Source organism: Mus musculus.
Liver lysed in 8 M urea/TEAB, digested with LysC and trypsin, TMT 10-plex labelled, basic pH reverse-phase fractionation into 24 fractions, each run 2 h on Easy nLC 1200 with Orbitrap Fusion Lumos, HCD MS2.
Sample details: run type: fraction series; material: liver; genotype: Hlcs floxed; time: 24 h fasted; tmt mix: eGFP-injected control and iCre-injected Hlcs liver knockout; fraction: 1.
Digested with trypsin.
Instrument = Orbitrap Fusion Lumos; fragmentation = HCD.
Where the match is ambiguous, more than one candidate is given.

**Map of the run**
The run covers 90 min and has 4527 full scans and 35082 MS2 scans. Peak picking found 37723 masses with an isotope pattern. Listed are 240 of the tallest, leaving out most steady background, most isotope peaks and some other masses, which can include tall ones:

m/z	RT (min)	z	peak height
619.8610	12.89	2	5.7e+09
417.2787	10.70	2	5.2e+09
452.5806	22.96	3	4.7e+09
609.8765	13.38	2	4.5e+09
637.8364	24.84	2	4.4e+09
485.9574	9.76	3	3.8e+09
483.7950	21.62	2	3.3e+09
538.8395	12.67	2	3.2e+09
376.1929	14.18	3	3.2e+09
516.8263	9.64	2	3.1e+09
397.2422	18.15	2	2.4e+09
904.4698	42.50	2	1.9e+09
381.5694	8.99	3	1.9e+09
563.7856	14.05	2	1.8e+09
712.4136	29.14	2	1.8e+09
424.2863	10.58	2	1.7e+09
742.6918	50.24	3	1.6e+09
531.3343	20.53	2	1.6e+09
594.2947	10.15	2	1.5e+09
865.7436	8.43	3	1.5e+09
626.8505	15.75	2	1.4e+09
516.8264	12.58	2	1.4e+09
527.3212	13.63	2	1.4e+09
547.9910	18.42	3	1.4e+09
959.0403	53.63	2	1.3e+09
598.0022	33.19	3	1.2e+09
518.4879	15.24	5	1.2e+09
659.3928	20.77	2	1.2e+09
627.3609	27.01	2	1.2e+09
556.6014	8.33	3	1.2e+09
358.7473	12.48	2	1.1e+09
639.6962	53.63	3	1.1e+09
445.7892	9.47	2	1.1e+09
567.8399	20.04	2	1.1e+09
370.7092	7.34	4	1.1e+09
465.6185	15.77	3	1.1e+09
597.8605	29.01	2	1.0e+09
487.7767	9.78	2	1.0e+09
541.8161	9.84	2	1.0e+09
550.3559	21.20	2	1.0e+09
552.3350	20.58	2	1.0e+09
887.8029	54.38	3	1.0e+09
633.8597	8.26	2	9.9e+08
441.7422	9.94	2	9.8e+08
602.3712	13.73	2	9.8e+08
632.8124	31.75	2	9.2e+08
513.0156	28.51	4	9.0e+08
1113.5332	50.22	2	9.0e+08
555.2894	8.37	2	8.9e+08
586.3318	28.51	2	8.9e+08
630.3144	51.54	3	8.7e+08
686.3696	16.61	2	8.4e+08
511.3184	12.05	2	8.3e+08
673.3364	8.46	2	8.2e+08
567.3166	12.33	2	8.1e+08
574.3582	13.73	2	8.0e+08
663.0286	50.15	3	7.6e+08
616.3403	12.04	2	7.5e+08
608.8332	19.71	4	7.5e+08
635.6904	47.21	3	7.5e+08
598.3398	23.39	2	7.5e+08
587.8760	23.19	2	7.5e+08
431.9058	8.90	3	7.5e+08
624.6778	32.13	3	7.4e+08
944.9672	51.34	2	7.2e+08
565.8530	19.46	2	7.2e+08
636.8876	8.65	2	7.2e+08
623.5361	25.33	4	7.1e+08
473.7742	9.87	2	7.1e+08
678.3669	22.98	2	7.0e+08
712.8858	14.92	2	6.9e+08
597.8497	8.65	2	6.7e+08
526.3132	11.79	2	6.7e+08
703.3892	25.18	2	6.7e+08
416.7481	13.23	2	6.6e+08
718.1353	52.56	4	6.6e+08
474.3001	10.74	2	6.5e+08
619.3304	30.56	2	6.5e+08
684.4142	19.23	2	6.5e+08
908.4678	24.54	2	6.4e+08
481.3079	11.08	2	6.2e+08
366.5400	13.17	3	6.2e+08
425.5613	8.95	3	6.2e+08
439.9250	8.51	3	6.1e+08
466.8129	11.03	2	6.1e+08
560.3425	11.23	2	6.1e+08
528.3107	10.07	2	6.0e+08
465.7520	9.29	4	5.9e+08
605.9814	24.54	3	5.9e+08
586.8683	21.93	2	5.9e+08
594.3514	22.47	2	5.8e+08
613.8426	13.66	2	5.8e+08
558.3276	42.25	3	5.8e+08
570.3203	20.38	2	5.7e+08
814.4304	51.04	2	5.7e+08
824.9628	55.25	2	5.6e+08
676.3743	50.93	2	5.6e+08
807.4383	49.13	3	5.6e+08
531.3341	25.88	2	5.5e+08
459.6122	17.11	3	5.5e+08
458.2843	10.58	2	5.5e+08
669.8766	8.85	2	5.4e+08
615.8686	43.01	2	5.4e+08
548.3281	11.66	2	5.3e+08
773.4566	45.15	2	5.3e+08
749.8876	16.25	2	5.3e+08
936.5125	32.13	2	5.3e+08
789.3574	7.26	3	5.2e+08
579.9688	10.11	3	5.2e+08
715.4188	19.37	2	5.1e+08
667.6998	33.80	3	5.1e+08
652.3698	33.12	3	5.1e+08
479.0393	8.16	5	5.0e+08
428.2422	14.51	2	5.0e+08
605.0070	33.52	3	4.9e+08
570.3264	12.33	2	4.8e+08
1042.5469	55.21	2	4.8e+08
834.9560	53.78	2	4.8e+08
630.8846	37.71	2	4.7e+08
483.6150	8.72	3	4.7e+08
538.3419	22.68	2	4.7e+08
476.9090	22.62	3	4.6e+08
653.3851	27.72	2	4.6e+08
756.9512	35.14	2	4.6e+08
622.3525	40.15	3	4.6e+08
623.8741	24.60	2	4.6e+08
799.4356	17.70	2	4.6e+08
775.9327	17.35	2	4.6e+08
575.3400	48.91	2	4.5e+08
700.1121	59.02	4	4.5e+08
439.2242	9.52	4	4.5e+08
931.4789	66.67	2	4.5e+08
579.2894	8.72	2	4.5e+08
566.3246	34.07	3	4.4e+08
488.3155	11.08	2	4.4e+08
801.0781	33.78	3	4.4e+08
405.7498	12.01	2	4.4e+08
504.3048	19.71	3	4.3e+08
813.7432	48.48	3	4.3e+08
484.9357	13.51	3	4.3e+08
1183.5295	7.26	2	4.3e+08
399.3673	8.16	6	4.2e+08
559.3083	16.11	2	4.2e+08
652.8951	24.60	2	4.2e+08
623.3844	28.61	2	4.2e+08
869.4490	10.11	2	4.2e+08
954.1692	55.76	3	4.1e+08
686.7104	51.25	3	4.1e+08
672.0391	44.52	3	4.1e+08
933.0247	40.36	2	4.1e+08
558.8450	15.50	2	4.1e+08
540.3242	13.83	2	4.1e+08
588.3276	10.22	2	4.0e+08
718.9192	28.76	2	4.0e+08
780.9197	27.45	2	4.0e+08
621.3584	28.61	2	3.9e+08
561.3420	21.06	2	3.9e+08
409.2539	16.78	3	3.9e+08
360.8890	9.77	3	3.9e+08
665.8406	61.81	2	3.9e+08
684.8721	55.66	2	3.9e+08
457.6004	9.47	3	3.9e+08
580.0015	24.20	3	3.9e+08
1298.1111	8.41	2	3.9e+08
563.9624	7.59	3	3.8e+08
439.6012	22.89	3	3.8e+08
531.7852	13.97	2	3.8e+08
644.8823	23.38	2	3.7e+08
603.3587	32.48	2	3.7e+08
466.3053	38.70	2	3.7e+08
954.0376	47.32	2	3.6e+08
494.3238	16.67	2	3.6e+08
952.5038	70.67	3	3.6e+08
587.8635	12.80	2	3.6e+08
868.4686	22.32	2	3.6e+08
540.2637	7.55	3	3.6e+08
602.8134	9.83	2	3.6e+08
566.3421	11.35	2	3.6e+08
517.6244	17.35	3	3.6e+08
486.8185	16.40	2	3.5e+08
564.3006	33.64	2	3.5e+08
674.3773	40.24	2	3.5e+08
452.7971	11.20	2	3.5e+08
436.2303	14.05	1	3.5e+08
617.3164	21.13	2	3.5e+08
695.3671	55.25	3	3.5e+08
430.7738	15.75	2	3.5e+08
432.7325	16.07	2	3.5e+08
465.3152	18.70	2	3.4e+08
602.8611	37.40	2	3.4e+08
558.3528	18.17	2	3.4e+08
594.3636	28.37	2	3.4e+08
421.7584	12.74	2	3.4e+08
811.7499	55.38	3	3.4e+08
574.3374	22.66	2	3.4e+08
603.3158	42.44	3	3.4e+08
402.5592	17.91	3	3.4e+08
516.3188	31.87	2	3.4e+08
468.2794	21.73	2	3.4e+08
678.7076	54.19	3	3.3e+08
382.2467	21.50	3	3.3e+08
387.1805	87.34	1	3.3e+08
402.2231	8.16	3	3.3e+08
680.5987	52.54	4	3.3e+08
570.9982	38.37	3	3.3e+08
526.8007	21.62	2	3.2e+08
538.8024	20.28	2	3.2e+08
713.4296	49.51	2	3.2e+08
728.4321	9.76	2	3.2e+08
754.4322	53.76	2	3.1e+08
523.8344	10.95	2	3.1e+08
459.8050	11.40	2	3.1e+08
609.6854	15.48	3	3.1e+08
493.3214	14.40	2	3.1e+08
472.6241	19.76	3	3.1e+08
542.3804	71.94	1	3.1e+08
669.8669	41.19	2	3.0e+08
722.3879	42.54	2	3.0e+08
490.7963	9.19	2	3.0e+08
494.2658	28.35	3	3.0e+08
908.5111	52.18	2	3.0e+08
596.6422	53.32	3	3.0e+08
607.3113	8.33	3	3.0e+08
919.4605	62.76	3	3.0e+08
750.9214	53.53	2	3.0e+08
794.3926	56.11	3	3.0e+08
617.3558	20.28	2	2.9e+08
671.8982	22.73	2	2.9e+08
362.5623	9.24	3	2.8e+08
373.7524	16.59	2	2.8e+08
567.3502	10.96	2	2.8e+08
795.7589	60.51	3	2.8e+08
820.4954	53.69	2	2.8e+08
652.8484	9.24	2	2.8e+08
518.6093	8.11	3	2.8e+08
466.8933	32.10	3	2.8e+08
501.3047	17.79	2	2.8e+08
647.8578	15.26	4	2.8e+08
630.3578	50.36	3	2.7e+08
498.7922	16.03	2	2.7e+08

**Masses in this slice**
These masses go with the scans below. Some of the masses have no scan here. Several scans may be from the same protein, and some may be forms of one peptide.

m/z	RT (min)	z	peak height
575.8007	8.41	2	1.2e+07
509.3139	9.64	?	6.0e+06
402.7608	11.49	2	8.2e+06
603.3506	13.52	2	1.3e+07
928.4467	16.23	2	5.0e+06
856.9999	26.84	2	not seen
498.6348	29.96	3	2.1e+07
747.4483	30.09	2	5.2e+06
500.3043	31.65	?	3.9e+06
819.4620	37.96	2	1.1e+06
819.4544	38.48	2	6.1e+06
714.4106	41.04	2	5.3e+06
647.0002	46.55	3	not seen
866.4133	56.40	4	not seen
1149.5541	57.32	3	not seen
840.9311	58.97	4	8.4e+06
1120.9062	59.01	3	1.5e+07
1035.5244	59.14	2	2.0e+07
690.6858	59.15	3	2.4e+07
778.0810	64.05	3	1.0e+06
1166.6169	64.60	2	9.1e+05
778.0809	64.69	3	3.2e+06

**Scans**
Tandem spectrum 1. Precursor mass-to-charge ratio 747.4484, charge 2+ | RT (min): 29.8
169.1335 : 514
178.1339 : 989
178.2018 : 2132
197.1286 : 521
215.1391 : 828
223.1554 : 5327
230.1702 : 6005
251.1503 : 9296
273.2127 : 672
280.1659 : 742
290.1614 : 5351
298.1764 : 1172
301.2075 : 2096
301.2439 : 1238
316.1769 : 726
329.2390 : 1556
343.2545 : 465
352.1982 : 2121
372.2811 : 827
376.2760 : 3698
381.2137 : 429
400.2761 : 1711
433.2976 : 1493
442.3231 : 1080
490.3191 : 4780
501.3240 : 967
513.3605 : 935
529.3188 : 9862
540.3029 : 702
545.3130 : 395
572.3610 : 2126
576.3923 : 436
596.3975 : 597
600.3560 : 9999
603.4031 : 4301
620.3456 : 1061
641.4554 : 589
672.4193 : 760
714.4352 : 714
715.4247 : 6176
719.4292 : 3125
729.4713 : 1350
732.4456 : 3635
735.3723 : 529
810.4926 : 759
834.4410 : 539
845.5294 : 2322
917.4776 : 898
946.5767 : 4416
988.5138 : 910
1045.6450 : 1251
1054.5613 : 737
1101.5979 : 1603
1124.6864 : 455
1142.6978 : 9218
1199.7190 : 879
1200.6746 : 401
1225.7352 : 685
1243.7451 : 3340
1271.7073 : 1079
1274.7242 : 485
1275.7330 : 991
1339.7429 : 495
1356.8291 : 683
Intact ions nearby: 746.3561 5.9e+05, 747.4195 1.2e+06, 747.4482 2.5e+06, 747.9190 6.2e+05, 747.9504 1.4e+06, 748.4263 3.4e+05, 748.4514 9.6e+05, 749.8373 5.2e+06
Assignments:
int PV-CO: 169.1335
int PV: 197.1286
int LT: 215.1391
a2+: 223.1554
intact tag: 230.1702
b2+: 251.1503
int TPV-H2O: 280.1659
int TPV: 298.1764
b3+: 352.1982
y1+: 376.2760
y2+: 433.2976
y3+: 490.3191
int PVTLE: 540.3029
y4+: 603.4031
y5-H2O+: 714.4352
y5-NH3+: 715.4247
y5+: 732.4456
y6+: 845.5294
y7+: 946.5767
y8+: 1045.6450
y9-H2O+: 1124.6864
y9+: 1142.6978
y10-H2O+: 1225.7352
y10+: 1243.7451
y11+: 1356.8291
Possible sequences: {"HLTPVTLELGGK(+229.16)": "99%"}
Source protein: Aldehyde dehydrogenase family 3 member A2 (Aldh3a2, P47740) (or a close relative)

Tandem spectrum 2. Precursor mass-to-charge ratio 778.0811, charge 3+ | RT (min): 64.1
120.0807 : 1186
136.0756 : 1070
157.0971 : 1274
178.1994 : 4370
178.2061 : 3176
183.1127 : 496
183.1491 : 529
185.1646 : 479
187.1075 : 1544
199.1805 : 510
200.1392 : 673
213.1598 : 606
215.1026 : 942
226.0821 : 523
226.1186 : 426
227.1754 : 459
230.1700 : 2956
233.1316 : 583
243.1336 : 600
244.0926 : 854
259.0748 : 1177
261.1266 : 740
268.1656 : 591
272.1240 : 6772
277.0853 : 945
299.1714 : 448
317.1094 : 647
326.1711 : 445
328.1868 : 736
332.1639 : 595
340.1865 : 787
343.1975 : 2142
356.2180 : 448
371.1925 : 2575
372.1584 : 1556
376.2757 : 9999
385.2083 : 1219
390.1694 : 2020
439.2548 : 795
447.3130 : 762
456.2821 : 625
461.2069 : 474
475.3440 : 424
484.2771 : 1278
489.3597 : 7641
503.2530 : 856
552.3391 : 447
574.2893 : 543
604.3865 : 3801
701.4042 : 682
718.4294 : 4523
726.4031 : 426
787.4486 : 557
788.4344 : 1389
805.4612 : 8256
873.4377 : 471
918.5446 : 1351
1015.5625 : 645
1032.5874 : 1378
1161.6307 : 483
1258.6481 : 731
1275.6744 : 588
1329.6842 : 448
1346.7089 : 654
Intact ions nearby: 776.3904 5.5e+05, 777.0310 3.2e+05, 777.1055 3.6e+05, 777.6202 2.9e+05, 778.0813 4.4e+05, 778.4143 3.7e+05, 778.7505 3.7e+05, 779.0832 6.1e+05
Assignments:
b2+: 157.0971
int VI-CO: 185.1646
int VD-CO: 187.1075
int II-CO: 199.1805
int VI: 213.1598
int VD: 215.1026
int NE-H2O: 226.0821
int II: 227.1754
intact tag: 230.1700
int M(+15.99)L-CO: 233.1316
int IE: 243.1336
int NE: 244.0926
int EM(+15.99)-H2O: 259.0748
int M(+15.99)L: 261.1266
b3+: 272.1240
int EM(+15.99): 277.0853
int LAN: 299.1714
int SND: 317.1094
int DVI: 328.1868
int M(+15.99)LA: 332.1639
a4+: 343.1975
int IIE: 356.2180
b4+: 371.1925
int IEM(+15.99)-H2O: 372.1584
y1+: 376.2757
int IEM(+15.99): 390.1694
a5+: 456.2821
int EM(+15.99)LA: 461.2069
b5+: 484.2771
y2+: 489.3597
int IIEM(+15.99): 503.2530
y3+: 604.3865
y4-NH3+: 701.4042
y4+: 718.4294
b7+: 726.4031
y5-H2O+: 787.4486
y5-NH3+: 788.4344
y5+: 805.4612
b8+: 873.4377
y6+: 918.5446
y7-NH3+: 1015.5625
y7+: 1032.5874
y8+: 1161.6307
y9-NH3+: 1258.6481
y9+: 1275.6744
y10-NH3+: 1329.6842
y10+: 1346.7089
Possible sequences: {"GVDVIIEM(+15.99)LANENLSNDLK(+229.16)": "99%"}
Source protein: Quinone oxidoreductase (Cryz, P47199)

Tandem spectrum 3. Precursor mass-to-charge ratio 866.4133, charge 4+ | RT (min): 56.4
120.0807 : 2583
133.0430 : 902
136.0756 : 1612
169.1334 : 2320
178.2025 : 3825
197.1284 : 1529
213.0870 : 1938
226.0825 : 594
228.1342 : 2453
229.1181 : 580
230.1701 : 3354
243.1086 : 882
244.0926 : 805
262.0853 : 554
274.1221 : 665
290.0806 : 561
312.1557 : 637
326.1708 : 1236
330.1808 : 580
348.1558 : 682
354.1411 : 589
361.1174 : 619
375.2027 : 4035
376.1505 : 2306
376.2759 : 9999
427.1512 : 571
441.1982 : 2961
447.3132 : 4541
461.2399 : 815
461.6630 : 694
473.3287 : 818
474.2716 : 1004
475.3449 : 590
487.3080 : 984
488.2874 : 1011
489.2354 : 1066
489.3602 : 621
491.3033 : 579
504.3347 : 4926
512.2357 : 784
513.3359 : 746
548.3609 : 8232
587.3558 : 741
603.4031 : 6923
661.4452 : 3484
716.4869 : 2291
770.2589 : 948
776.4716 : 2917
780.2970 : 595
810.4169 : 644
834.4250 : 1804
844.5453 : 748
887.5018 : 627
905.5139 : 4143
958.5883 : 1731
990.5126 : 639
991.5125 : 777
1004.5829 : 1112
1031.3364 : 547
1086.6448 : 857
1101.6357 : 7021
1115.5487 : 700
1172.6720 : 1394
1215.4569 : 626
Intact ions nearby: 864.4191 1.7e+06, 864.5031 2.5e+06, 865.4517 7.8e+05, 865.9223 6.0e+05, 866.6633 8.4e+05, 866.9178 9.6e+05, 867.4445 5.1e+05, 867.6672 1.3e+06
Assignments:
imm(C(cam)): 133.0430
imm(Y): 136.0756
intact tag: 230.1701
int C(+57.02)EA: 361.1174
int PDY: 376.1505
y1+: 376.2759
y2-NH3+: 487.3080
int PDYI: 489.2354
y2+: 504.3347
y3+: 603.4031
y4+: 716.4869
b6+: 770.2589
y5+: 844.5453
y6+: 958.5883
b8+: 1031.3364
y7+: 1086.6448
b10+: 1215.4569
Possible sequences: {"YM(+15.99)NC(+57.02)GQTC(+57.02)IAPDYILC(+57.02)EASLQNQIVQK(+229.16)": "90%"}
Source protein: Aldehyde dehydrogenase family 3 member A2 (Aldh3a2, P47740)

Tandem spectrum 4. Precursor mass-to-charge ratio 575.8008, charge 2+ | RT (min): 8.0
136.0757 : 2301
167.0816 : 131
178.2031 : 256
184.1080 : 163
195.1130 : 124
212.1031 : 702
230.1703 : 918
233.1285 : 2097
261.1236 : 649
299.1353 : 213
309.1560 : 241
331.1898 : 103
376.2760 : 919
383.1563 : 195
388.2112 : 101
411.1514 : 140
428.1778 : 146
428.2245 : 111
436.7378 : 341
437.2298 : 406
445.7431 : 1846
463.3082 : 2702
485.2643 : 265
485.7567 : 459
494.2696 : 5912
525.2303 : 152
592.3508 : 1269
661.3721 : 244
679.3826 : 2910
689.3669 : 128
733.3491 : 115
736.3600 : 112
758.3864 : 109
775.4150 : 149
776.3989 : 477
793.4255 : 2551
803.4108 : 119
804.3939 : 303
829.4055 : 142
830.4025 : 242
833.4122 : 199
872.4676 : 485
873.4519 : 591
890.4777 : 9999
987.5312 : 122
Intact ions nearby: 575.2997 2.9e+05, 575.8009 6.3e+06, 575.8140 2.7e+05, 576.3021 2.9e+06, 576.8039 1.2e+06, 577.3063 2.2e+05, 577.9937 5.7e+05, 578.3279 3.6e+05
Assignments:
imm(Y): 136.0757
int PN-CO: 184.1080
int PP: 195.1130
int PN: 212.1031
intact tag: 230.1703
a2+: 233.1285
b2+: 261.1236
int PNS: 299.1353
int PPN: 309.1560
y4-H2O++: 331.1898
y1+: 376.2760
y5-H2O++: 388.2112
int PNSE: 428.1778
y6-H2O++: 436.7378
y6-NH3++: 437.2298
y6++: 445.7431
y2+: 463.3082
y7-H2O++: 485.2643
y7-NH3++: 485.7567
y7++: 494.2696
int PPNSE: 525.2303
y3+: 592.3508
y4-H2O+: 661.3721
y4+: 679.3826
y5-H2O+: 775.4150
y5-NH3+: 776.3989
y5+: 793.4255
y6-H2O+: 872.4676
y6-NH3+: 873.4519
y6+: 890.4777
y7+: 987.5312
Possible sequences: {"YPPNSESK(+229.16)": "99%"}
Source protein: Aldehyde dehydrogenase family 3 member A2 (Aldh3a2, P47740)

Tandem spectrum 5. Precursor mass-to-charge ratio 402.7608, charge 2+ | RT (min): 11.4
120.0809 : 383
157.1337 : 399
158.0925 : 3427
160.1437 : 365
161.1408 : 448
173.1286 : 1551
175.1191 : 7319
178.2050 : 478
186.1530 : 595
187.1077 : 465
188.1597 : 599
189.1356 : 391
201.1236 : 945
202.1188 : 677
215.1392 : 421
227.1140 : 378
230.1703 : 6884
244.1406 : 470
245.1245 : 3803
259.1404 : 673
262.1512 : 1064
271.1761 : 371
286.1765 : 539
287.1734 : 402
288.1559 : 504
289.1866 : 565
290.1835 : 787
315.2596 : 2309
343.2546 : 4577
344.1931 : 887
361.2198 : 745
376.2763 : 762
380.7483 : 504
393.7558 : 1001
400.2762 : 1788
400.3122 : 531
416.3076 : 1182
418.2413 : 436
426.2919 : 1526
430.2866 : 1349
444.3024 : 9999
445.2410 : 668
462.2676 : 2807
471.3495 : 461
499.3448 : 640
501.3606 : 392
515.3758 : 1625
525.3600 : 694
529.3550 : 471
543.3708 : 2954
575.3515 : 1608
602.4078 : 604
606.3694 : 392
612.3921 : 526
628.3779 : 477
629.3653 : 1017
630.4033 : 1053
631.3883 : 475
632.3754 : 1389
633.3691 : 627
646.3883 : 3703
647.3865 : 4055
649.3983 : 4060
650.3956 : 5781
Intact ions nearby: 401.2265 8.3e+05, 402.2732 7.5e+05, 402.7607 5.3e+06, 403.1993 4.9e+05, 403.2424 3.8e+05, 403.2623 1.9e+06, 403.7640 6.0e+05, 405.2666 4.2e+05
Assignments: -
Possible sequences: no peptide assigned

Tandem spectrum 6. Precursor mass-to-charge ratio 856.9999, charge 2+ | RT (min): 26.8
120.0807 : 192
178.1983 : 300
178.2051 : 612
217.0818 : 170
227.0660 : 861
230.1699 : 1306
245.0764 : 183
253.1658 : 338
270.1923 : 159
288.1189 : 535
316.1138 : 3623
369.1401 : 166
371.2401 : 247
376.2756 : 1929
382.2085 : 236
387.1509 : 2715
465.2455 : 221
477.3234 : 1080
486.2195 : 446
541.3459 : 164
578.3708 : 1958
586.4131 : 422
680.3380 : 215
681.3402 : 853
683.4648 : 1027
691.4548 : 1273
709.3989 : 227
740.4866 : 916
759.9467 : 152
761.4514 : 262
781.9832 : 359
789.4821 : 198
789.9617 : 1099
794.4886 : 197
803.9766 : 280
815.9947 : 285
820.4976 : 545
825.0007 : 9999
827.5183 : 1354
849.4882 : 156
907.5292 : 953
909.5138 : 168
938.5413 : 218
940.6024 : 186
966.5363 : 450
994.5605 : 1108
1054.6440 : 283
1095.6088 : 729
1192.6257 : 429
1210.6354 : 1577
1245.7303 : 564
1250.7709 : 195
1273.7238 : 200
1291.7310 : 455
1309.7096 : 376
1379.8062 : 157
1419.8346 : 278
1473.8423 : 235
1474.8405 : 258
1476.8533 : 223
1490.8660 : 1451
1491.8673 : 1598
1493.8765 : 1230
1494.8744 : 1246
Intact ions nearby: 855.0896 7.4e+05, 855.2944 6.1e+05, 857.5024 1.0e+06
Assignments:
intact tag: 230.1699
b2-NH3+: 253.1658
b2+: 270.1923
a3+: 371.2401
y1+: 376.2756
b3-NH3+: 382.2085
y3+: 586.4131
y4+: 683.4648
b6-CH4SO+: 709.3989
y5+: 740.4866
p-CH4SO++: 825.0007
y6+: 827.5183
b8-CH4SO+: 909.5138
y7+: 940.6024
b9-CH4SO+: 966.5363
y8+: 1054.6440
y10-CH4SO+: 1250.7709
b12-CH4SO+: 1273.7238
y11-CH4SO+: 1379.8062
Possible sequences: {"LREM(+15.99)LNISGPPLK(+229.16)": "90%"}
Source protein: Cytosol aminopeptidase (Lap3, Q9CPY7)

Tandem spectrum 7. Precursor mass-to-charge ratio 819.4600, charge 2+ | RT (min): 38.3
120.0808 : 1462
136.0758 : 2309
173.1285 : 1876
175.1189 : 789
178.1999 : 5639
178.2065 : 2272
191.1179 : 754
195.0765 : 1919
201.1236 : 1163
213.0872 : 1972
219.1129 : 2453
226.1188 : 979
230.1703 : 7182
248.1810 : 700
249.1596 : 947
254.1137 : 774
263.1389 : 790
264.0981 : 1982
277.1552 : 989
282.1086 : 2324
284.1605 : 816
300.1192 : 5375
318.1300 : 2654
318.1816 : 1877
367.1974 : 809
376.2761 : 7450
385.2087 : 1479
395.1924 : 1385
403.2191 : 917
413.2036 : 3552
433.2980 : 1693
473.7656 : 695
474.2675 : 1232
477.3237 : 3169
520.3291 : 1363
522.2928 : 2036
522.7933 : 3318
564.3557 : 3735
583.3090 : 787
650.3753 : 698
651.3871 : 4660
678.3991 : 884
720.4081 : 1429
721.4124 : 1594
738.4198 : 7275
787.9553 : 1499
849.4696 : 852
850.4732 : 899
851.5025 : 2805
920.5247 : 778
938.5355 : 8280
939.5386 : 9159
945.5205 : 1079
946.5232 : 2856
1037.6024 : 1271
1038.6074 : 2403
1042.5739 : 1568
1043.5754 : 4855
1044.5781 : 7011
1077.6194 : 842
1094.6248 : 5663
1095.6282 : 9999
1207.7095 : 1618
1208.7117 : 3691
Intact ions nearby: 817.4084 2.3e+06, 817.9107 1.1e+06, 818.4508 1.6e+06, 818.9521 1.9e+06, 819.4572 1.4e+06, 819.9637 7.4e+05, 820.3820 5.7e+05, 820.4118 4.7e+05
Assignments:
b2-H2O+: 213.0872
intact tag: 230.1703
b3-H2O+: 300.1192
b3+: 318.1300
y1+: 376.2761
b4-H2O+: 413.2036
y2+: 477.3237
y3+: 564.3557
b6-H2O+: 583.3090
y4+: 651.3871
y5-H2O+: 720.4081
y5+: 738.4198
y6+: 851.5025
y7-H2O+: 920.5247
y7+: 938.5355
y7+ 13C: 939.5386
y8+: 1037.6024
y9+: 1094.6248
y10+: 1207.7095
Possible sequences: {"ETSIIGVSLSSSTK(+229.16)": "99%"}
Source protein: Quinone oxidoreductase (Cryz, P47199)

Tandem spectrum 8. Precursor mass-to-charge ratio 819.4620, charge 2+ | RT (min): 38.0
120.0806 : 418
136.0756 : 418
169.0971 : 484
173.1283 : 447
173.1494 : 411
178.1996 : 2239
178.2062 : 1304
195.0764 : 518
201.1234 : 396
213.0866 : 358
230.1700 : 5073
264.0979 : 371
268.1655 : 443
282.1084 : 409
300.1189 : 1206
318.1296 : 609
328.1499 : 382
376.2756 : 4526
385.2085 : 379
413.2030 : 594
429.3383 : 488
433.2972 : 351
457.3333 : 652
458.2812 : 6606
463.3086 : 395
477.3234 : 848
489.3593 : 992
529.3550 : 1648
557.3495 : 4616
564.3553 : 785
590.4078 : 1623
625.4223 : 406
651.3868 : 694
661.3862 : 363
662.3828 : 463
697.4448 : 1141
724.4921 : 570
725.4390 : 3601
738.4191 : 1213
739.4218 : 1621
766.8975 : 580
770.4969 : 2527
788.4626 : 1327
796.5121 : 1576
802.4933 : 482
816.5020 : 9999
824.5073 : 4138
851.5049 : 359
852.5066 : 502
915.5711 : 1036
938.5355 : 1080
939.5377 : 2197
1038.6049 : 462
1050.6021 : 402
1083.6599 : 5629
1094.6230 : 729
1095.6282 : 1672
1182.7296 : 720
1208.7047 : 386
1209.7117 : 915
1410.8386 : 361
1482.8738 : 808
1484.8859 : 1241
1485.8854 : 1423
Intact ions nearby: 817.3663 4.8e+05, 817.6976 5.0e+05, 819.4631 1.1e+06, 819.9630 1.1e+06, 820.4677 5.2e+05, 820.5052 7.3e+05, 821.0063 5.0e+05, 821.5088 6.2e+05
Same precursor as scan 7 and at about the same time. Shared peaks include that scan's y1+, y2+, y3+, y4+, y5+, y6+, y7+ and y9+.
Assignments:
b2-H2O+: 213.0866
intact tag: 230.1700
b3-H2O+: 300.1189
b3+: 318.1296
y1+: 376.2756
b4-H2O+: 413.2030
y2+: 477.3234
y3+: 564.3553
y4+: 651.3868
y5+: 738.4191
y6+: 851.5049
y7+: 938.5355
y9+: 1094.6230
Possible sequences: {"ETSIIGVSLSSSTK(+229.16)": "90%"}
Source protein: Quinone oxidoreductase (Cryz, P47199)

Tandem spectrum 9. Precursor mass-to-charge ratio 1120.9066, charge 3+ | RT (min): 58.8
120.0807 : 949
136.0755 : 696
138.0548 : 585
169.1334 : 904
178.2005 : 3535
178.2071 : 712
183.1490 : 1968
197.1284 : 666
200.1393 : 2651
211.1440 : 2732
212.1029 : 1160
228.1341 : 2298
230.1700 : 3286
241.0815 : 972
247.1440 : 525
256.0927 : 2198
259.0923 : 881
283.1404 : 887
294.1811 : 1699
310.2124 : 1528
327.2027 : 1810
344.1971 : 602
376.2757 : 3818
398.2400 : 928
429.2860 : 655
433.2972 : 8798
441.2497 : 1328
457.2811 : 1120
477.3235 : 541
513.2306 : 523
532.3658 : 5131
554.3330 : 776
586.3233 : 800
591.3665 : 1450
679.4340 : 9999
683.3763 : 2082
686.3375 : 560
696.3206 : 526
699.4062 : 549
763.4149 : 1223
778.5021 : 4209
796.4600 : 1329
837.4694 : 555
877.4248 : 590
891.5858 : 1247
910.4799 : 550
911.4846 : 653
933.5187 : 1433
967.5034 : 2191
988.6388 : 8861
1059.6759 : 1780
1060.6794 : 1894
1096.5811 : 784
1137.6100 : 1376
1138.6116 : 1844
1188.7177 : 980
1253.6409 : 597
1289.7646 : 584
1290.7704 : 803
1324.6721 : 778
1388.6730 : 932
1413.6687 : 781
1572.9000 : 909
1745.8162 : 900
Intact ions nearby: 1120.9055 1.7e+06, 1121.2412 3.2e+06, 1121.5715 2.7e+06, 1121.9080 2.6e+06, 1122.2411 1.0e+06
Assignments:
imm(F): 120.0807
imm(Y): 136.0755
int PV-CO: 169.1334
int PL-CO: 183.1490
int PV: 197.1284
int PL: 211.1440
int PN: 212.1029
intact tag: 230.1700
int EE-H2O: 241.0815
int VF: 247.1440
b3-H2O+: 256.0927
int EE: 259.0923
int PNA: 283.1404
int PPV: 294.1811
int PLV: 310.2124
int PVF: 344.1971
y1+: 376.2757
y2+: 433.2972
int PPVF: 441.2497
int PVFL: 457.2811
int PNATE: 513.2306
y3+: 532.3658
int PPVFL: 554.3330
int PVFLE: 586.3233
y4+: 679.4340
int PPVFLE: 683.3763
b7+: 696.3206
int PVFLEI: 699.4062
y5+: 778.5021
y6+: 891.5858
y7+: 988.6388
y8+: 1059.6759
y8+ 13C: 1060.6794
y9+: 1188.7177
y10+: 1289.7646
y10+ 13C: 1290.7704
Possible sequences: {"GSEEPPVFLEIHYM(+15.99)GSPNATEAPLVFVGK(+229.16)": "85%"}
Source protein: Cytosol aminopeptidase (Lap3, Q9CPY7)

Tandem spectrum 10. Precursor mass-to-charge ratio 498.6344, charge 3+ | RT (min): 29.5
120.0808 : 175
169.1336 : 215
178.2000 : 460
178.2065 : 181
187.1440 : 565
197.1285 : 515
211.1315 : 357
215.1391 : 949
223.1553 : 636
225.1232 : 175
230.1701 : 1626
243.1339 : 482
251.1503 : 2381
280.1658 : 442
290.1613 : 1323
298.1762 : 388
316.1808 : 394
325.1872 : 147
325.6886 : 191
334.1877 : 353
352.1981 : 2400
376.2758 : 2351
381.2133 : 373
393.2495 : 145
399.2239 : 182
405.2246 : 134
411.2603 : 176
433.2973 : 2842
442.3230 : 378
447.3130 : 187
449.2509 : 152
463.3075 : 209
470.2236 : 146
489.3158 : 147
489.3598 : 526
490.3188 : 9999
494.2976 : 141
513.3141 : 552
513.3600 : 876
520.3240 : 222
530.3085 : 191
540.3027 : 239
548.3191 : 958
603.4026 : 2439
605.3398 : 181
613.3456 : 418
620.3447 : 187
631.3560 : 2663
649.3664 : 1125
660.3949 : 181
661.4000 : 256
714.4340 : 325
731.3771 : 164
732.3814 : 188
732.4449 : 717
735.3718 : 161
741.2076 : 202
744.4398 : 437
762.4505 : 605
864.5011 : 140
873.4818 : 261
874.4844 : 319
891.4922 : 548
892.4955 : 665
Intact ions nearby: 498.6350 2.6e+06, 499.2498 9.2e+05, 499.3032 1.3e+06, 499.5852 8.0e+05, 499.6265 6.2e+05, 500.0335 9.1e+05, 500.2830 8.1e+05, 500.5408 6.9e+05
Same neutral mass as scan 1, at another charge and at about the same time. Shared peaks include scan 1's b2+, b3+, y1+, y2+, y3+, y4+ and y5+.
Assignments:
int PV-CO: 169.1336
int LT-CO: 187.1440
int PV: 197.1285
int LT: 215.1391
a2+: 223.1553
int LE-H2O: 225.1232
intact tag: 230.1701
int LE: 243.1339
b2+: 251.1503
int TPV-H2O: 280.1658
int TPV: 298.1762
b6-H2O++: 316.1808
b6++: 325.1872
b3-H2O+: 334.1877
b3+: 352.1981
y1+: 376.2758
int TPVT: 399.2239
int LTPV: 411.2603
y2+: 433.2973
b4+: 449.2509
y3+: 490.3188
a5+: 520.3240
b5-H2O+: 530.3085
int PVTLE: 540.3027
b5+: 548.3191
y4+: 603.4026
b6-H2O+: 631.3560
b6+: 649.3664
y5-H2O+: 714.4340
y5+: 732.4449
b7-H2O+: 744.4398
b7+: 762.4505
b8-H2O+: 873.4818
b8+: 891.4922
Possible sequences: {"HLTPVTLELGGK(+229.16)": "99%"}
Source protein: Aldehyde dehydrogenase family 3 member A2 (Aldh3a2, P47740) (or a close relative)

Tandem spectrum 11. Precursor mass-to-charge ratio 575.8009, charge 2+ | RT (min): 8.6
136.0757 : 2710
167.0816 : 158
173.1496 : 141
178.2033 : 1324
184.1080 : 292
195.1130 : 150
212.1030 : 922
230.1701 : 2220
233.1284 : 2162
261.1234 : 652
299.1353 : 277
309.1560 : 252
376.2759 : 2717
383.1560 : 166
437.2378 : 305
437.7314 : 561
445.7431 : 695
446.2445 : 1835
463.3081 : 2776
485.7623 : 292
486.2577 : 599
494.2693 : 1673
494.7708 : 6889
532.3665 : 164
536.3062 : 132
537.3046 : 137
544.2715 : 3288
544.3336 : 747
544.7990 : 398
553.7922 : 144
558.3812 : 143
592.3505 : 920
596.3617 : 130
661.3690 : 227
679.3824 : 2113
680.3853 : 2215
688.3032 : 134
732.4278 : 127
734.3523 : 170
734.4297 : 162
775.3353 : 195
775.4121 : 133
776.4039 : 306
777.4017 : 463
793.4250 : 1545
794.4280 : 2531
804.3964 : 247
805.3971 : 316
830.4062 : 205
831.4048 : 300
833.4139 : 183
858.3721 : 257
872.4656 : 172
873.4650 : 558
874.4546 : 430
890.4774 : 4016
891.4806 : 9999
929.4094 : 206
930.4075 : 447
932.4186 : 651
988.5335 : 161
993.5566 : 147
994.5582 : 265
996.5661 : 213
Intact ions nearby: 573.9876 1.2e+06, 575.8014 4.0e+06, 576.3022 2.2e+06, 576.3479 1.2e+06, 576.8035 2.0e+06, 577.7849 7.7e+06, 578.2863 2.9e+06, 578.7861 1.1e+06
Same precursor as scan 4. Recurring here: scan 4's y1+, y2+, y3+, y4+, y5+, y6+, y6++ and y7++.
Assignments:
imm(Y): 136.0757
intact tag: 230.1701
a2+: 233.1284
b2+: 261.1234
int PNS: 299.1353
int PPN: 309.1560
y1+: 376.2759
y6++: 445.7431
y2+: 463.3081
y7++: 494.2693
y3+: 592.3505
y4-H2O+: 661.3690
y4+: 679.3824
y5-H2O+: 775.4121
y5-NH3+: 776.4039
y5+: 793.4250
y6-H2O+: 872.4656
y6+: 890.4774
Possible sequences: {"YPPNSESK(+229.16)": "99%"}
Source protein: Aldehyde dehydrogenase family 3 member A2 (Aldh3a2, P47740)

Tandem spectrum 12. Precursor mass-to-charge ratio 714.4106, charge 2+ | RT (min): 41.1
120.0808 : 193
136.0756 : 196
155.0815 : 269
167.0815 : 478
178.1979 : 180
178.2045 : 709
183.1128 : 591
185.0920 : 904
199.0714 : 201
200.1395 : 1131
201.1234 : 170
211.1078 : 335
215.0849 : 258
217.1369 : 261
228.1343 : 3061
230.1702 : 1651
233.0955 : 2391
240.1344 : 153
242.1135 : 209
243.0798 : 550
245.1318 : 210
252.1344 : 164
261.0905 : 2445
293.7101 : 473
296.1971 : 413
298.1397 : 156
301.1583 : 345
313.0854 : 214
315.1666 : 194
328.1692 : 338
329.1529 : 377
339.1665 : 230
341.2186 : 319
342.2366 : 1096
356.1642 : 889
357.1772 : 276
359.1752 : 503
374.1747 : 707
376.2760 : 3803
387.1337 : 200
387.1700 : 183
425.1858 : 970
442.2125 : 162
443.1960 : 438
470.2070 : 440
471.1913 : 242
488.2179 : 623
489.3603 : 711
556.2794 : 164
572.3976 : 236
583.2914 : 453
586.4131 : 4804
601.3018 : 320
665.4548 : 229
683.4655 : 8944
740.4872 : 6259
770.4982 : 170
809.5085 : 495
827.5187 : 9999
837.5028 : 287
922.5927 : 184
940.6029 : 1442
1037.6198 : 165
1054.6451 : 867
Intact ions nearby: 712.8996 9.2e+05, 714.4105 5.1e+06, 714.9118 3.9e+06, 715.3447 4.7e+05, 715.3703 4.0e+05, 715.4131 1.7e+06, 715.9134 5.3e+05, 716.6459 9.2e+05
Compared with scan 6, this peptide measures about 285.18 Da lighter. Shared peaks include scan 6's y1+, y3+, y4+, y5+, y6+, y7+ and y8+.
Assignments:
int GP: 155.0815
int IS-H2O: 183.1128
int LN-CO: 200.1395
int IS: 201.1234
int ML-CO: 217.1369
int LN: 228.1343
intact tag: 230.1702
a2+: 233.0955
int SGP: 242.1135
b2-H2O+: 243.0798
int ML: 245.1318
int GPP: 252.1344
b2+: 261.0905
int NIS: 315.1666
int SGPP: 339.1665
int LNI: 341.2186
b3-H2O+: 356.1642
int MLN: 359.1752
b3+: 374.1747
y1+: 376.2760
b4-H2O+: 470.2070
b4-NH3+: 471.1913
b4+: 488.2179
y2+: 489.3603
b5-H2O+: 583.2914
y3+: 586.4131
b5+: 601.3018
y4-H2O+: 665.4548
y4+: 683.4655
y5+: 740.4872
y6-H2O+: 809.5085
y6+: 827.5187
y7-H2O+: 922.5927
y7+: 940.6029
y8-NH3+: 1037.6198
y8+: 1054.6451
Possible sequences: {"EMLNISGPPLK(+229.16)": "99%"}
Source protein: Cytosol aminopeptidase (Lap3, Q9CPY7)

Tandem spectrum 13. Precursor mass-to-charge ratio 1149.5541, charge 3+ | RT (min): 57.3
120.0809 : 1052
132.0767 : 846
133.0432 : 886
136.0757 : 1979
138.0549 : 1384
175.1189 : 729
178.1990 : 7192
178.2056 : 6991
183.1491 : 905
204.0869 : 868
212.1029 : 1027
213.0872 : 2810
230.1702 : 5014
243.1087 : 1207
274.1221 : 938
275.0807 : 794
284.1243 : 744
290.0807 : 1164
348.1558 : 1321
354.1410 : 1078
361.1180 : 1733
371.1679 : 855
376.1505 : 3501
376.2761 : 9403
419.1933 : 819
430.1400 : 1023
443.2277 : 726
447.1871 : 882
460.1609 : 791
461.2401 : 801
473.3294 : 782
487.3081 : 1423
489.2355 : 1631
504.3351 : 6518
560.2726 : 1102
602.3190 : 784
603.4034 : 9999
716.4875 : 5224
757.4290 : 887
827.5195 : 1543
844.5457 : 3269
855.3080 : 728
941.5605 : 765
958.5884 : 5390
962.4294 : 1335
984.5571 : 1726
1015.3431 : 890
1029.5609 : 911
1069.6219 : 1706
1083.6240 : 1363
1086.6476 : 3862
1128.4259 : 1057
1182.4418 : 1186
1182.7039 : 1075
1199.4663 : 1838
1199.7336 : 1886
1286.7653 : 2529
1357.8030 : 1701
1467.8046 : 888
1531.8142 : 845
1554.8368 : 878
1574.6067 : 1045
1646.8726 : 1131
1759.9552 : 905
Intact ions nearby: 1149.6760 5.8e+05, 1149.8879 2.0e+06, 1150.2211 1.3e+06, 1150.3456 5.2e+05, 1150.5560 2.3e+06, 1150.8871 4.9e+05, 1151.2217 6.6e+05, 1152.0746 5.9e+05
Against scan 3, this peptide measures about 15.98 Da lighter. Recurring here: scan 3's y1+, y2+, y3+, y4+, y5+, y6+ and y7+. Shifted by that mass: scan 3's b8+ to 1015.3431, b10+ to 1199.4663.
Assignments:
imm(C(cam)): 133.0432
imm(Y): 136.0757
int PD: 213.0872
intact tag: 230.1702
int QN: 243.1087
int C(+57.02)I: 274.1221
int NC(+57.02): 275.0807
int APD: 284.1243
int C(+57.02)E: 290.0807
int C(+57.02)EA: 361.1180
int QNQ: 371.1679
int PDY: 376.1505
y1+: 376.2761
int SLQN: 443.2277
int APDY: 447.1871
int NC(+57.02)GQ: 460.1609
y2-NH3+: 487.3081
int PDYI: 489.2355
y2+: 504.3351
int PDYIL: 602.3190
y3+: 603.4034
y4+: 716.4875
y5-NH3+: 827.5195
y5+: 844.5457
b7+: 855.3080
y6-NH3+: 941.5605
y6+: 958.5884
b8+: 1015.3431
y7-NH3+: 1069.6219
y7+: 1086.6476
b9+: 1128.4259
b10-NH3+: 1182.4418
y8-NH3+: 1182.7039
b10+: 1199.4663
y8+: 1199.7336
y9+: 1286.7653
y10+: 1357.8030
b13+: 1574.6067
y12+: 1646.8726
y13+: 1759.9552
Possible sequences: {"YMNC(+57.02)GQTC(+57.02)IAPDYILC(+57.02)EASLQNQIVQK(+229.16)": "99%"}
Source protein: Aldehyde dehydrogenase family 3 member A2 (Aldh3a2, P47740)

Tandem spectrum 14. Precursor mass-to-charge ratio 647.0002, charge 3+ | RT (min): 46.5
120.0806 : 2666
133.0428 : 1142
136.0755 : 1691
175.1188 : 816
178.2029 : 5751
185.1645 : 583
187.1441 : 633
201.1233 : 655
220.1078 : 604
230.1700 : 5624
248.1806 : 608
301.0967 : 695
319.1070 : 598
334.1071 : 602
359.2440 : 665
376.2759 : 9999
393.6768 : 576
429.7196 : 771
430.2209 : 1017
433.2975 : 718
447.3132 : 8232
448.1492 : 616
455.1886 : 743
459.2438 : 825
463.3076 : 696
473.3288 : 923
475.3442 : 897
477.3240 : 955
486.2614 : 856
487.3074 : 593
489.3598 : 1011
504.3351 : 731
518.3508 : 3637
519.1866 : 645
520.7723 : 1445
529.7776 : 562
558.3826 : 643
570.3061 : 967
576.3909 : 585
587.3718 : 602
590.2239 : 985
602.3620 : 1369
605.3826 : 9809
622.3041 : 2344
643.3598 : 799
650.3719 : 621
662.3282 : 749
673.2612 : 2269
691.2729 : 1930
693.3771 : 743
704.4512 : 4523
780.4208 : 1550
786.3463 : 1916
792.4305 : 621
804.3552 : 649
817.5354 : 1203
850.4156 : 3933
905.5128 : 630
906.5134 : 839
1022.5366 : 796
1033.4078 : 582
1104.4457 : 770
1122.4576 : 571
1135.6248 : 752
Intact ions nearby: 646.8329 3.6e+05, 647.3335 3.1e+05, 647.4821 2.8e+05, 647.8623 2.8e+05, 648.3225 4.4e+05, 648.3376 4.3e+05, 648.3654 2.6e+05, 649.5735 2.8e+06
Assignments:
imm(C(cam)): 133.0428
intact tag: 230.1700
int C(+57.02)SA-H2O: 301.0967
int C(+57.02)SA: 319.1070
b3+: 334.1071
y1+: 376.2759
y2+: 447.3132
b5+: 448.1492
b6-CH4SO+: 455.1886
y3+: 518.3508
b6+: 519.1866
y4-H2O+: 587.3718
b7+: 590.2239
y4+: 605.3826
b8-H2O+: 673.2612
b8+: 691.2729
y5+: 704.4512
b9-H2O+: 786.3463
b9+: 804.3552
y6+: 817.5354
b11-H2O+: 1033.4078
b12-H2O+: 1104.4457
b12+: 1122.4576
y9+: 1135.6248
Possible sequences: {"ADM(+15.99)GGAATIC(+57.02)SAIVSAAK(+229.16)": "99%"}
Source protein: Cytosol aminopeptidase (Lap3, Q9CPY7)

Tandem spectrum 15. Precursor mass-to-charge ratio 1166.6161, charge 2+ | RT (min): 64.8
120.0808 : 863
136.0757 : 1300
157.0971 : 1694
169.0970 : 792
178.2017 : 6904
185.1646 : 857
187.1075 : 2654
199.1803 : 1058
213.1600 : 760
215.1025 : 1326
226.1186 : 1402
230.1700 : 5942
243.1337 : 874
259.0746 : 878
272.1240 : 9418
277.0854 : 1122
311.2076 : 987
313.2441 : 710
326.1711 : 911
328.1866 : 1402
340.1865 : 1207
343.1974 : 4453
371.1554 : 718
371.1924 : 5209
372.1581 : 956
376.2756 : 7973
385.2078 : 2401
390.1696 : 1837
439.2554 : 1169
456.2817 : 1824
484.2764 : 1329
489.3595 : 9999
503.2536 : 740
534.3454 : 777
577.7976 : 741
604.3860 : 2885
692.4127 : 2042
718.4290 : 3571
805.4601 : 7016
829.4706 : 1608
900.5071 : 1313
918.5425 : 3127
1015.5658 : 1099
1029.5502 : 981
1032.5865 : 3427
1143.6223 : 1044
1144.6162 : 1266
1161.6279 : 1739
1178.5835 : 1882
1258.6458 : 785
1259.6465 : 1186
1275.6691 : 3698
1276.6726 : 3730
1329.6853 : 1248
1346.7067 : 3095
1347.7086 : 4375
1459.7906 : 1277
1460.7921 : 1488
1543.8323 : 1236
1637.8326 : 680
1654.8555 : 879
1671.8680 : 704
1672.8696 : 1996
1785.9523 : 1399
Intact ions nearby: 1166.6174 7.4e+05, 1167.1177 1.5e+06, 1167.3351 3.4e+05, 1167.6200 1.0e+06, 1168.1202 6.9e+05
The same neutral mass as scan 2, at another charge. Shared peaks include scan 2's y3+, y4+, y5+, y6+, y7+, y8+, y9+ and y10+.
Assignments:
b2+: 157.0971
int VI-CO: 185.1646
int VD-CO: 187.1075
int VI: 213.1600
int VD: 215.1025
intact tag: 230.1700
int IE: 243.1337
int EM(+15.99)-H2O: 259.0746
b3+: 272.1240
int EM(+15.99): 277.0854
int DVI: 328.1866
a4+: 343.1974
b4+: 371.1924
int IEM(+15.99)-H2O: 372.1581
y1+: 376.2756
int IEM(+15.99): 390.1696
a5+: 456.2817
b5+: 484.2764
y2+: 489.3595
int IIEM(+15.99): 503.2536
y3+: 604.3860
y4+: 718.4290
y5+: 805.4601
y6+: 918.5425
y7-NH3+: 1015.5658
y7+: 1032.5865
y8-H2O+: 1143.6223
y8-H2O+ 13C: 1144.6162
y8+: 1161.6279
y9-NH3+: 1258.6458
y9-NH3+ 13C: 1259.6465
y9+: 1275.6691
y9+ 13C: 1276.6726
y10-NH3+: 1329.6853
y10+: 1346.7067
y10+ 13C: 1347.7086
y11+: 1459.7906
y11+ 13C: 1460.7921
y13-CH4SO+: 1671.8680
Possible sequences: {"GVDVIIEM(+15.99)LANENLSNDLK(+229.16)": "99%"}
Source protein: Quinone oxidoreductase (Cryz, P47199)

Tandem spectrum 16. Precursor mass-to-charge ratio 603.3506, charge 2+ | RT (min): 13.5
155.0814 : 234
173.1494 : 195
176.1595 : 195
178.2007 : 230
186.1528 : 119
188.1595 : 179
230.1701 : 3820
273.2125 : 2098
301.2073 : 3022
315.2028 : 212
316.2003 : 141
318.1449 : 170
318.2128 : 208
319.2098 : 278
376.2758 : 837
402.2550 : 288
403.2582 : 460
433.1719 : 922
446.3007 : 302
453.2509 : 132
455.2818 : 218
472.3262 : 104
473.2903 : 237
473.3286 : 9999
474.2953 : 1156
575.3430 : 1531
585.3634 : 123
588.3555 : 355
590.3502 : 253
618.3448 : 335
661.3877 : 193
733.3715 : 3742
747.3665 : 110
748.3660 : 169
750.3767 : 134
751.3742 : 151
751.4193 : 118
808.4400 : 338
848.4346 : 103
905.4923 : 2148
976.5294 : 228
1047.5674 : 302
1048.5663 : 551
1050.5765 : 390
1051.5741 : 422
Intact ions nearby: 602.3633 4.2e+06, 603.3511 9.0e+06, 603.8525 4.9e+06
Assignments:
int PG: 155.0814
intact tag: 230.1701
a1+: 273.2125
b1+: 301.2073
int PGY: 318.1449
y1+: 376.2758
int PGYD: 433.1719
y6++: 453.2509
b3+: 455.2818
y2+: 473.3286
y3+: 588.3555
a4+: 590.3502
b4+: 618.3448
b5+: 733.3715
y4+: 751.4193
y5+: 808.4400
y6+: 905.4923
Possible sequences: {"(+229.16)-APGYDPK(+229.16)": "99%"}
Source protein: Carboxypeptidase N catalytic chain (Cpn1, Q9JJN5)

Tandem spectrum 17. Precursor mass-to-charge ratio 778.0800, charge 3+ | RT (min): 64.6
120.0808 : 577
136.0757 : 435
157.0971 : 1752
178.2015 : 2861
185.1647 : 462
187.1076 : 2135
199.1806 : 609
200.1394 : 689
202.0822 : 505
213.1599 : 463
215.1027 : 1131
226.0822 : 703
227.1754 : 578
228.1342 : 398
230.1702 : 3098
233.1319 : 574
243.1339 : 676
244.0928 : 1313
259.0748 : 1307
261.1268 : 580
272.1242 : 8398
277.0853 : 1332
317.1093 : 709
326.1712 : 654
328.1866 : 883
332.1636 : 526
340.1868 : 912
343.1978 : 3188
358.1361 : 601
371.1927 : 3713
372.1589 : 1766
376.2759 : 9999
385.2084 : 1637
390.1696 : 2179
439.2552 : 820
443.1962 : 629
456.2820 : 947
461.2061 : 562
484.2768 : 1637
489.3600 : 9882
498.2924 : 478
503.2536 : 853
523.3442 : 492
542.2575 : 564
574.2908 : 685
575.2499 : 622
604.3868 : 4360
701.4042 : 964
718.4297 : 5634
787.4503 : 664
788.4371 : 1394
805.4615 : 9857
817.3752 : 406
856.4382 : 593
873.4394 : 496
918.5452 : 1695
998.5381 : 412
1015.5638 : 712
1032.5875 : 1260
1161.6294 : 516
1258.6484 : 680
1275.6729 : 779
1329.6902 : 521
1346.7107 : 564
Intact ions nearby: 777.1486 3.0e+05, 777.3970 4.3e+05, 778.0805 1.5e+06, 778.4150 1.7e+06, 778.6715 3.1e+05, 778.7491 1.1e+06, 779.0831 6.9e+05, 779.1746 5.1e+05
The same neutral mass as scan 15, in a different charge state and at about the same time. The peaks in common include that scan's y3+, y4+, y5+, y6+, y7+, y8+, y9+ and y10+.
Assignments:
b2+: 157.0971
int VI-CO: 185.1647
int VD-CO: 187.1076
int II-CO: 199.1806
int NL-CO: 200.1394
int SN: 202.0822
int VI: 213.1599
int VD: 215.1027
int NE-H2O: 226.0822
int II: 227.1754
int NL: 228.1342
intact tag: 230.1702
int M(+15.99)L-CO: 233.1319
int IE: 243.1339
int NE: 244.0928
int EM(+15.99)-H2O: 259.0748
int M(+15.99)L: 261.1268
b3+: 272.1242
int EM(+15.99): 277.0853
int SND: 317.1093
int DVI: 328.1866
int M(+15.99)LA: 332.1636
a4+: 343.1978
int NEN: 358.1361
b4+: 371.1927
int IEM(+15.99)-H2O: 372.1589
y1+: 376.2759
int IEM(+15.99): 390.1696
a5+: 456.2820
int EM(+15.99)LA: 461.2061
b5+: 484.2768
y2+: 489.3600
int IIEM(+15.99): 503.2536
y3+: 604.3868
y4-NH3+: 701.4042
y4+: 718.4297
y5-H2O+: 787.4503
y5-NH3+: 788.4371
y5+: 805.4615
b8+: 873.4394
y6+: 918.5452
y7-NH3+: 1015.5638
y7+: 1032.5875
y8+: 1161.6294
y9-NH3+: 1258.6484
y9+: 1275.6729
y10-NH3+: 1329.6902
y10+: 1346.7107
Possible sequences: {"GVDVIIEM(+15.99)LANENLSNDLK(+229.16)": "99%"}
Source protein: Quinone oxidoreductase (Cryz, P47199)

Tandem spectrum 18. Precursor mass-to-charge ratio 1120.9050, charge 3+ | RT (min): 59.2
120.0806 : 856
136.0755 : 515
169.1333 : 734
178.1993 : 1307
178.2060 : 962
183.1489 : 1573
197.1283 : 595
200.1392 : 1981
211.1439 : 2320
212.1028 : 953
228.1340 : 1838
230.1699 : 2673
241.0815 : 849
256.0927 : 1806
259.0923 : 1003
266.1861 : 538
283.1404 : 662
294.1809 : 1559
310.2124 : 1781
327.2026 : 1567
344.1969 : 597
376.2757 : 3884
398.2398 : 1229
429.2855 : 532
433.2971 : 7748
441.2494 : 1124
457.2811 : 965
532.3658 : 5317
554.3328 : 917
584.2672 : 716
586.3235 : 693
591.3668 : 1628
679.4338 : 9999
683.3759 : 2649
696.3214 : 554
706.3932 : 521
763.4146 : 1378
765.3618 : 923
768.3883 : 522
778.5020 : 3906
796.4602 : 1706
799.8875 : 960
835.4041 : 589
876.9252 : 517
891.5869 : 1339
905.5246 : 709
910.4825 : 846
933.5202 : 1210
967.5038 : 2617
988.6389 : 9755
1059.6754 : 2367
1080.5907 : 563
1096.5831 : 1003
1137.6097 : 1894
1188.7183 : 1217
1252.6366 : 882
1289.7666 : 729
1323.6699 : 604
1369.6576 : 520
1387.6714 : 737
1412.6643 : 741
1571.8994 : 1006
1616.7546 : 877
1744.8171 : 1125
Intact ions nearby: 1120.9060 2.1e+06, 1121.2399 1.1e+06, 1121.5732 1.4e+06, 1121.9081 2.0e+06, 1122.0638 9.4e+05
Same precursor as scan 9 and at about the same time. Shared peaks include scan 9's y3+, y4+, y5+, y6+, y7+, y8+, y9+ and y10+.
Assignments:
imm(F): 120.0806
imm(Y): 136.0755
int PV-CO: 169.1333
int PL-CO: 183.1489
int PV: 197.1283
int PL: 211.1439
int PN: 212.1028
intact tag: 230.1699
int EE-H2O: 241.0815
b3-H2O+: 256.0927
int EE: 259.0923
int PNA: 283.1404
int PPV: 294.1809
int PLV: 310.2124
int PVF: 344.1969
y1+: 376.2757
y2+: 433.2971
int PPVF: 441.2494
int PVFL: 457.2811
y3+: 532.3658
int PPVFL: 554.3328
int PNATEA: 584.2672
int PVFLE: 586.3235
y4+: 679.4338
int PPVFLE: 683.3759
b7+: 696.3214
y5+: 778.5020
y6+: 891.5869
y7+: 988.6389
y8+: 1059.6754
y9+: 1188.7183
y10+: 1289.7666
y13+: 1571.8994
Possible sequences: {"GSEEPPVFLEIHYM(+15.99)GSPNATEAPLVFVGK(+229.16)": "85%"}
Source protein: Cytosol aminopeptidase (Lap3, Q9CPY7)

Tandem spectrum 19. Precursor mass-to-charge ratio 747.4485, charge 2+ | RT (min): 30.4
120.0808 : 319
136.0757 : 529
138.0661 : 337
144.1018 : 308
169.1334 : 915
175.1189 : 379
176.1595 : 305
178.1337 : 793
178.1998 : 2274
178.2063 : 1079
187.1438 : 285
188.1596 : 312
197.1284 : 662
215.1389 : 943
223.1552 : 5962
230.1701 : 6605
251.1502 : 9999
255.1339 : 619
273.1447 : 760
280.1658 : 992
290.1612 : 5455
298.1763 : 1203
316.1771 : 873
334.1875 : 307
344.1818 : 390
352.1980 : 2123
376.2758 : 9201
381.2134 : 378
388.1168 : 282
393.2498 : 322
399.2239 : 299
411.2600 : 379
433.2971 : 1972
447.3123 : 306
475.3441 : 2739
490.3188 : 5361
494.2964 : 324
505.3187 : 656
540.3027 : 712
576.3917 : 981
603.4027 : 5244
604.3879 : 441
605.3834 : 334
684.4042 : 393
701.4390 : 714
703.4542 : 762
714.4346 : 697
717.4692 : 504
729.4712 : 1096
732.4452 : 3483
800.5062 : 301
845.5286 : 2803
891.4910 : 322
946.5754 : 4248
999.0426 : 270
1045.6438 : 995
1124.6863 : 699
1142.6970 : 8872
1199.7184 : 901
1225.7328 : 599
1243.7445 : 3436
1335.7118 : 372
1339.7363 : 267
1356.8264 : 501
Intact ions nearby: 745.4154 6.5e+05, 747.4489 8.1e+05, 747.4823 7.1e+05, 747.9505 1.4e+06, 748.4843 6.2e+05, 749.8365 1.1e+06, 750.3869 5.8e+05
The same precursor as scan 1. Recurring here: that scan's y4+, y5+, y6+, y7+, y8+, y9+, y10+ and y11+.
Assignments:
int PV-CO: 169.1334
int LT-CO: 187.1438
int PV: 197.1284
int LT: 215.1389
a2+: 223.1552
intact tag: 230.1701
b2+: 251.1502
int TPV-H2O: 280.1658
int TPV: 298.1763
b3-H2O+: 334.1875
int TLE: 344.1818
b3+: 352.1980
y1+: 376.2758
int TPVT: 399.2239
int LTPV: 411.2600
y2+: 433.2971
y3+: 490.3188
int PVTLE: 540.3027
y4+: 603.4027
y5-H2O+: 714.4346
y5+: 732.4452
y6+: 845.5286
b8+: 891.4910
y7+: 946.5754
y8+: 1045.6438
y9-H2O+: 1124.6863
y9+: 1142.6970
y10-H2O+: 1225.7328
y10+: 1243.7445
y11+: 1356.8264
Possible sequences: {"HLTPVTLELGGK(+229.16)": "99%"}
Source protein: Aldehyde dehydrogenase family 3 member A2 (Aldh3a2, P47740) (or a close relative)

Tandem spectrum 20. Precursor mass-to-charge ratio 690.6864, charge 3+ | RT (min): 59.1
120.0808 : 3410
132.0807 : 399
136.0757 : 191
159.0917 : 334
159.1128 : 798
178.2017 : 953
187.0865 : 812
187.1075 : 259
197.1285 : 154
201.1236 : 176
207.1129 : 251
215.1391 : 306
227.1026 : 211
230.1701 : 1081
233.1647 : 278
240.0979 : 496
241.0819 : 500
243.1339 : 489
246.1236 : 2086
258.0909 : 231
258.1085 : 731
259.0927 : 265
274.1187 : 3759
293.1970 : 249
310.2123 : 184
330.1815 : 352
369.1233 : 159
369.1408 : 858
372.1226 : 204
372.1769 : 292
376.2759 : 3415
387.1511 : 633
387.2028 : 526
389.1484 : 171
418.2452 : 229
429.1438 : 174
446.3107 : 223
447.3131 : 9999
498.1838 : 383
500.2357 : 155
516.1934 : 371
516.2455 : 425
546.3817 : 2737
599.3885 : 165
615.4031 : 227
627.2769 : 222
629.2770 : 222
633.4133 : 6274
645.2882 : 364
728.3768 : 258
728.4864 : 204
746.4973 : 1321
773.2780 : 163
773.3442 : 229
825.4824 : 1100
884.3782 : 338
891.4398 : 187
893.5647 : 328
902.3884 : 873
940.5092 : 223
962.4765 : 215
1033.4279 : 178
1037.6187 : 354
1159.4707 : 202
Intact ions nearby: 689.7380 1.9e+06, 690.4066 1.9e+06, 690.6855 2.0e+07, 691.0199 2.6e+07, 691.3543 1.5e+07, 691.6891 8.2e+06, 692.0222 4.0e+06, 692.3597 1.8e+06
Assignments:
imm(F): 120.0808
imm(W): 159.0917
int SV-CO: 159.1128
int SV: 187.1075
int LS: 201.1236
int IE-CO: 215.1391
intact tag: 230.1701
int EQ-H2O: 240.0979
int EE-H2O: 241.0819
int IE: 243.1339
a2+: 246.1236
int EQ: 258.1085
int EE: 259.0927
b2+: 274.1187
int EEQ-H2O: 369.1408
int IEE: 372.1769
y1+: 376.2759
int EEQ: 387.1511
b3+: 387.2028
int QEM: 389.1484
y2+: 447.3131
int IEEQ: 500.2357
int EEQE: 516.1934
b4+: 516.2455
y3+: 546.3817
y4-H2O+: 615.4031
b5-H2O+: 627.2769
y4+: 633.4133
b5+: 645.2882
y5-H2O+: 728.4864
y5+: 746.4973
b6+: 773.3442
b7-H2O+: 884.3782
y6+: 893.5647
b7+: 902.3884
b8+: 1033.4279
y8+: 1037.6187
b10-H2O+: 1159.4707
Possible sequences: {"SWIEEQEMGSFLSVAK(+229.16)": "99%"}
Source protein: Cytosol aminopeptidase (Lap3, Q9CPY7)

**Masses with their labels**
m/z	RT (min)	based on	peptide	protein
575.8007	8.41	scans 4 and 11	YPPNSESK(+229.16)	Aldh3a2
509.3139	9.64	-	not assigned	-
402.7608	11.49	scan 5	not assigned	-
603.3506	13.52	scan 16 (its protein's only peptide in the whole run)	(+229.16)-APGYDPK(+229.16)	Cpn1 (rests on one peptide)
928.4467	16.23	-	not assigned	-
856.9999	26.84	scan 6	LREM(+15.99)LNISGPPLK(+229.16)	Lap3
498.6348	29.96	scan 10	HLTPVTLELGGK(+229.16)	Aldh3a2 (or a close relative)
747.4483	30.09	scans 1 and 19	HLTPVTLELGGK(+229.16)	Aldh3a2 (or a close relative)
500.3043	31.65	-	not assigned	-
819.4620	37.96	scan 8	ETSIIGVSLSSSTK(+229.16)	Cryz
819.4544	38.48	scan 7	ETSIIGVSLSSSTK(+229.16)	Cryz
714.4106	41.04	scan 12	EMLNISGPPLK(+229.16)	Lap3
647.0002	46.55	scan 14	ADM(+15.99)GGAATIC(+57.02)SAIVSAAK(+229.16)	Lap3
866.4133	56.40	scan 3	YM(+15.99)NC(+57.02)GQTC(+57.02)IAPDYILC(+57.02)EASLQNQIVQK(+229.16)	Aldh3a2
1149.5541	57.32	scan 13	YMNC(+57.02)GQTC(+57.02)IAPDYILC(+57.02)EASLQNQIVQK(+229.16)	Aldh3a2
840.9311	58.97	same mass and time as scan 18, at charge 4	GSEEPPVFLEIHYM(+15.99)GSPNATEAPLVFVGK(+229.16)	Lap3
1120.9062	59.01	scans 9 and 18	GSEEPPVFLEIHYM(+15.99)GSPNATEAPLVFVGK(+229.16)	Lap3
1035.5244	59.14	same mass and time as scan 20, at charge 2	SWIEEQEMGSFLSVAK(+229.16)	Lap3
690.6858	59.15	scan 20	SWIEEQEMGSFLSVAK(+229.16)	Lap3
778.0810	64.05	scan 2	GVDVIIEM(+15.99)LANENLSNDLK(+229.16)	Cryz
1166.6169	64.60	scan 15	GVDVIIEM(+15.99)LANENLSNDLK(+229.16)	Cryz
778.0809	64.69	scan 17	GVDVIIEM(+15.99)LANENLSNDLK(+229.16)	Cryz

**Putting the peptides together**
- Scans 1, 3, 4, 10, 11, 13 and 19: 3 peptides of Aldehyde dehydrogenase family 3 member A2 (Aldh3a2, P47740). These scans cover residues 200-211, 234-260 and 440-447 of its 484 residues. 1 of the peptides could also come from a close relative.
- Scans 2, 7, 8, 15 and 17: 2 peptides of Quinone oxidoreductase (Cryz, P47199). These scans cover residues 219-237 and 265-278 of its 331 residues.
- Scans 6, 9, 12, 14, 18 and 20: 5 peptides of Cytosol aminopeptidase (Lap3, Q9CPY7). These scans cover residues 67-79, 238-282 and 304-321 of its 519 residues.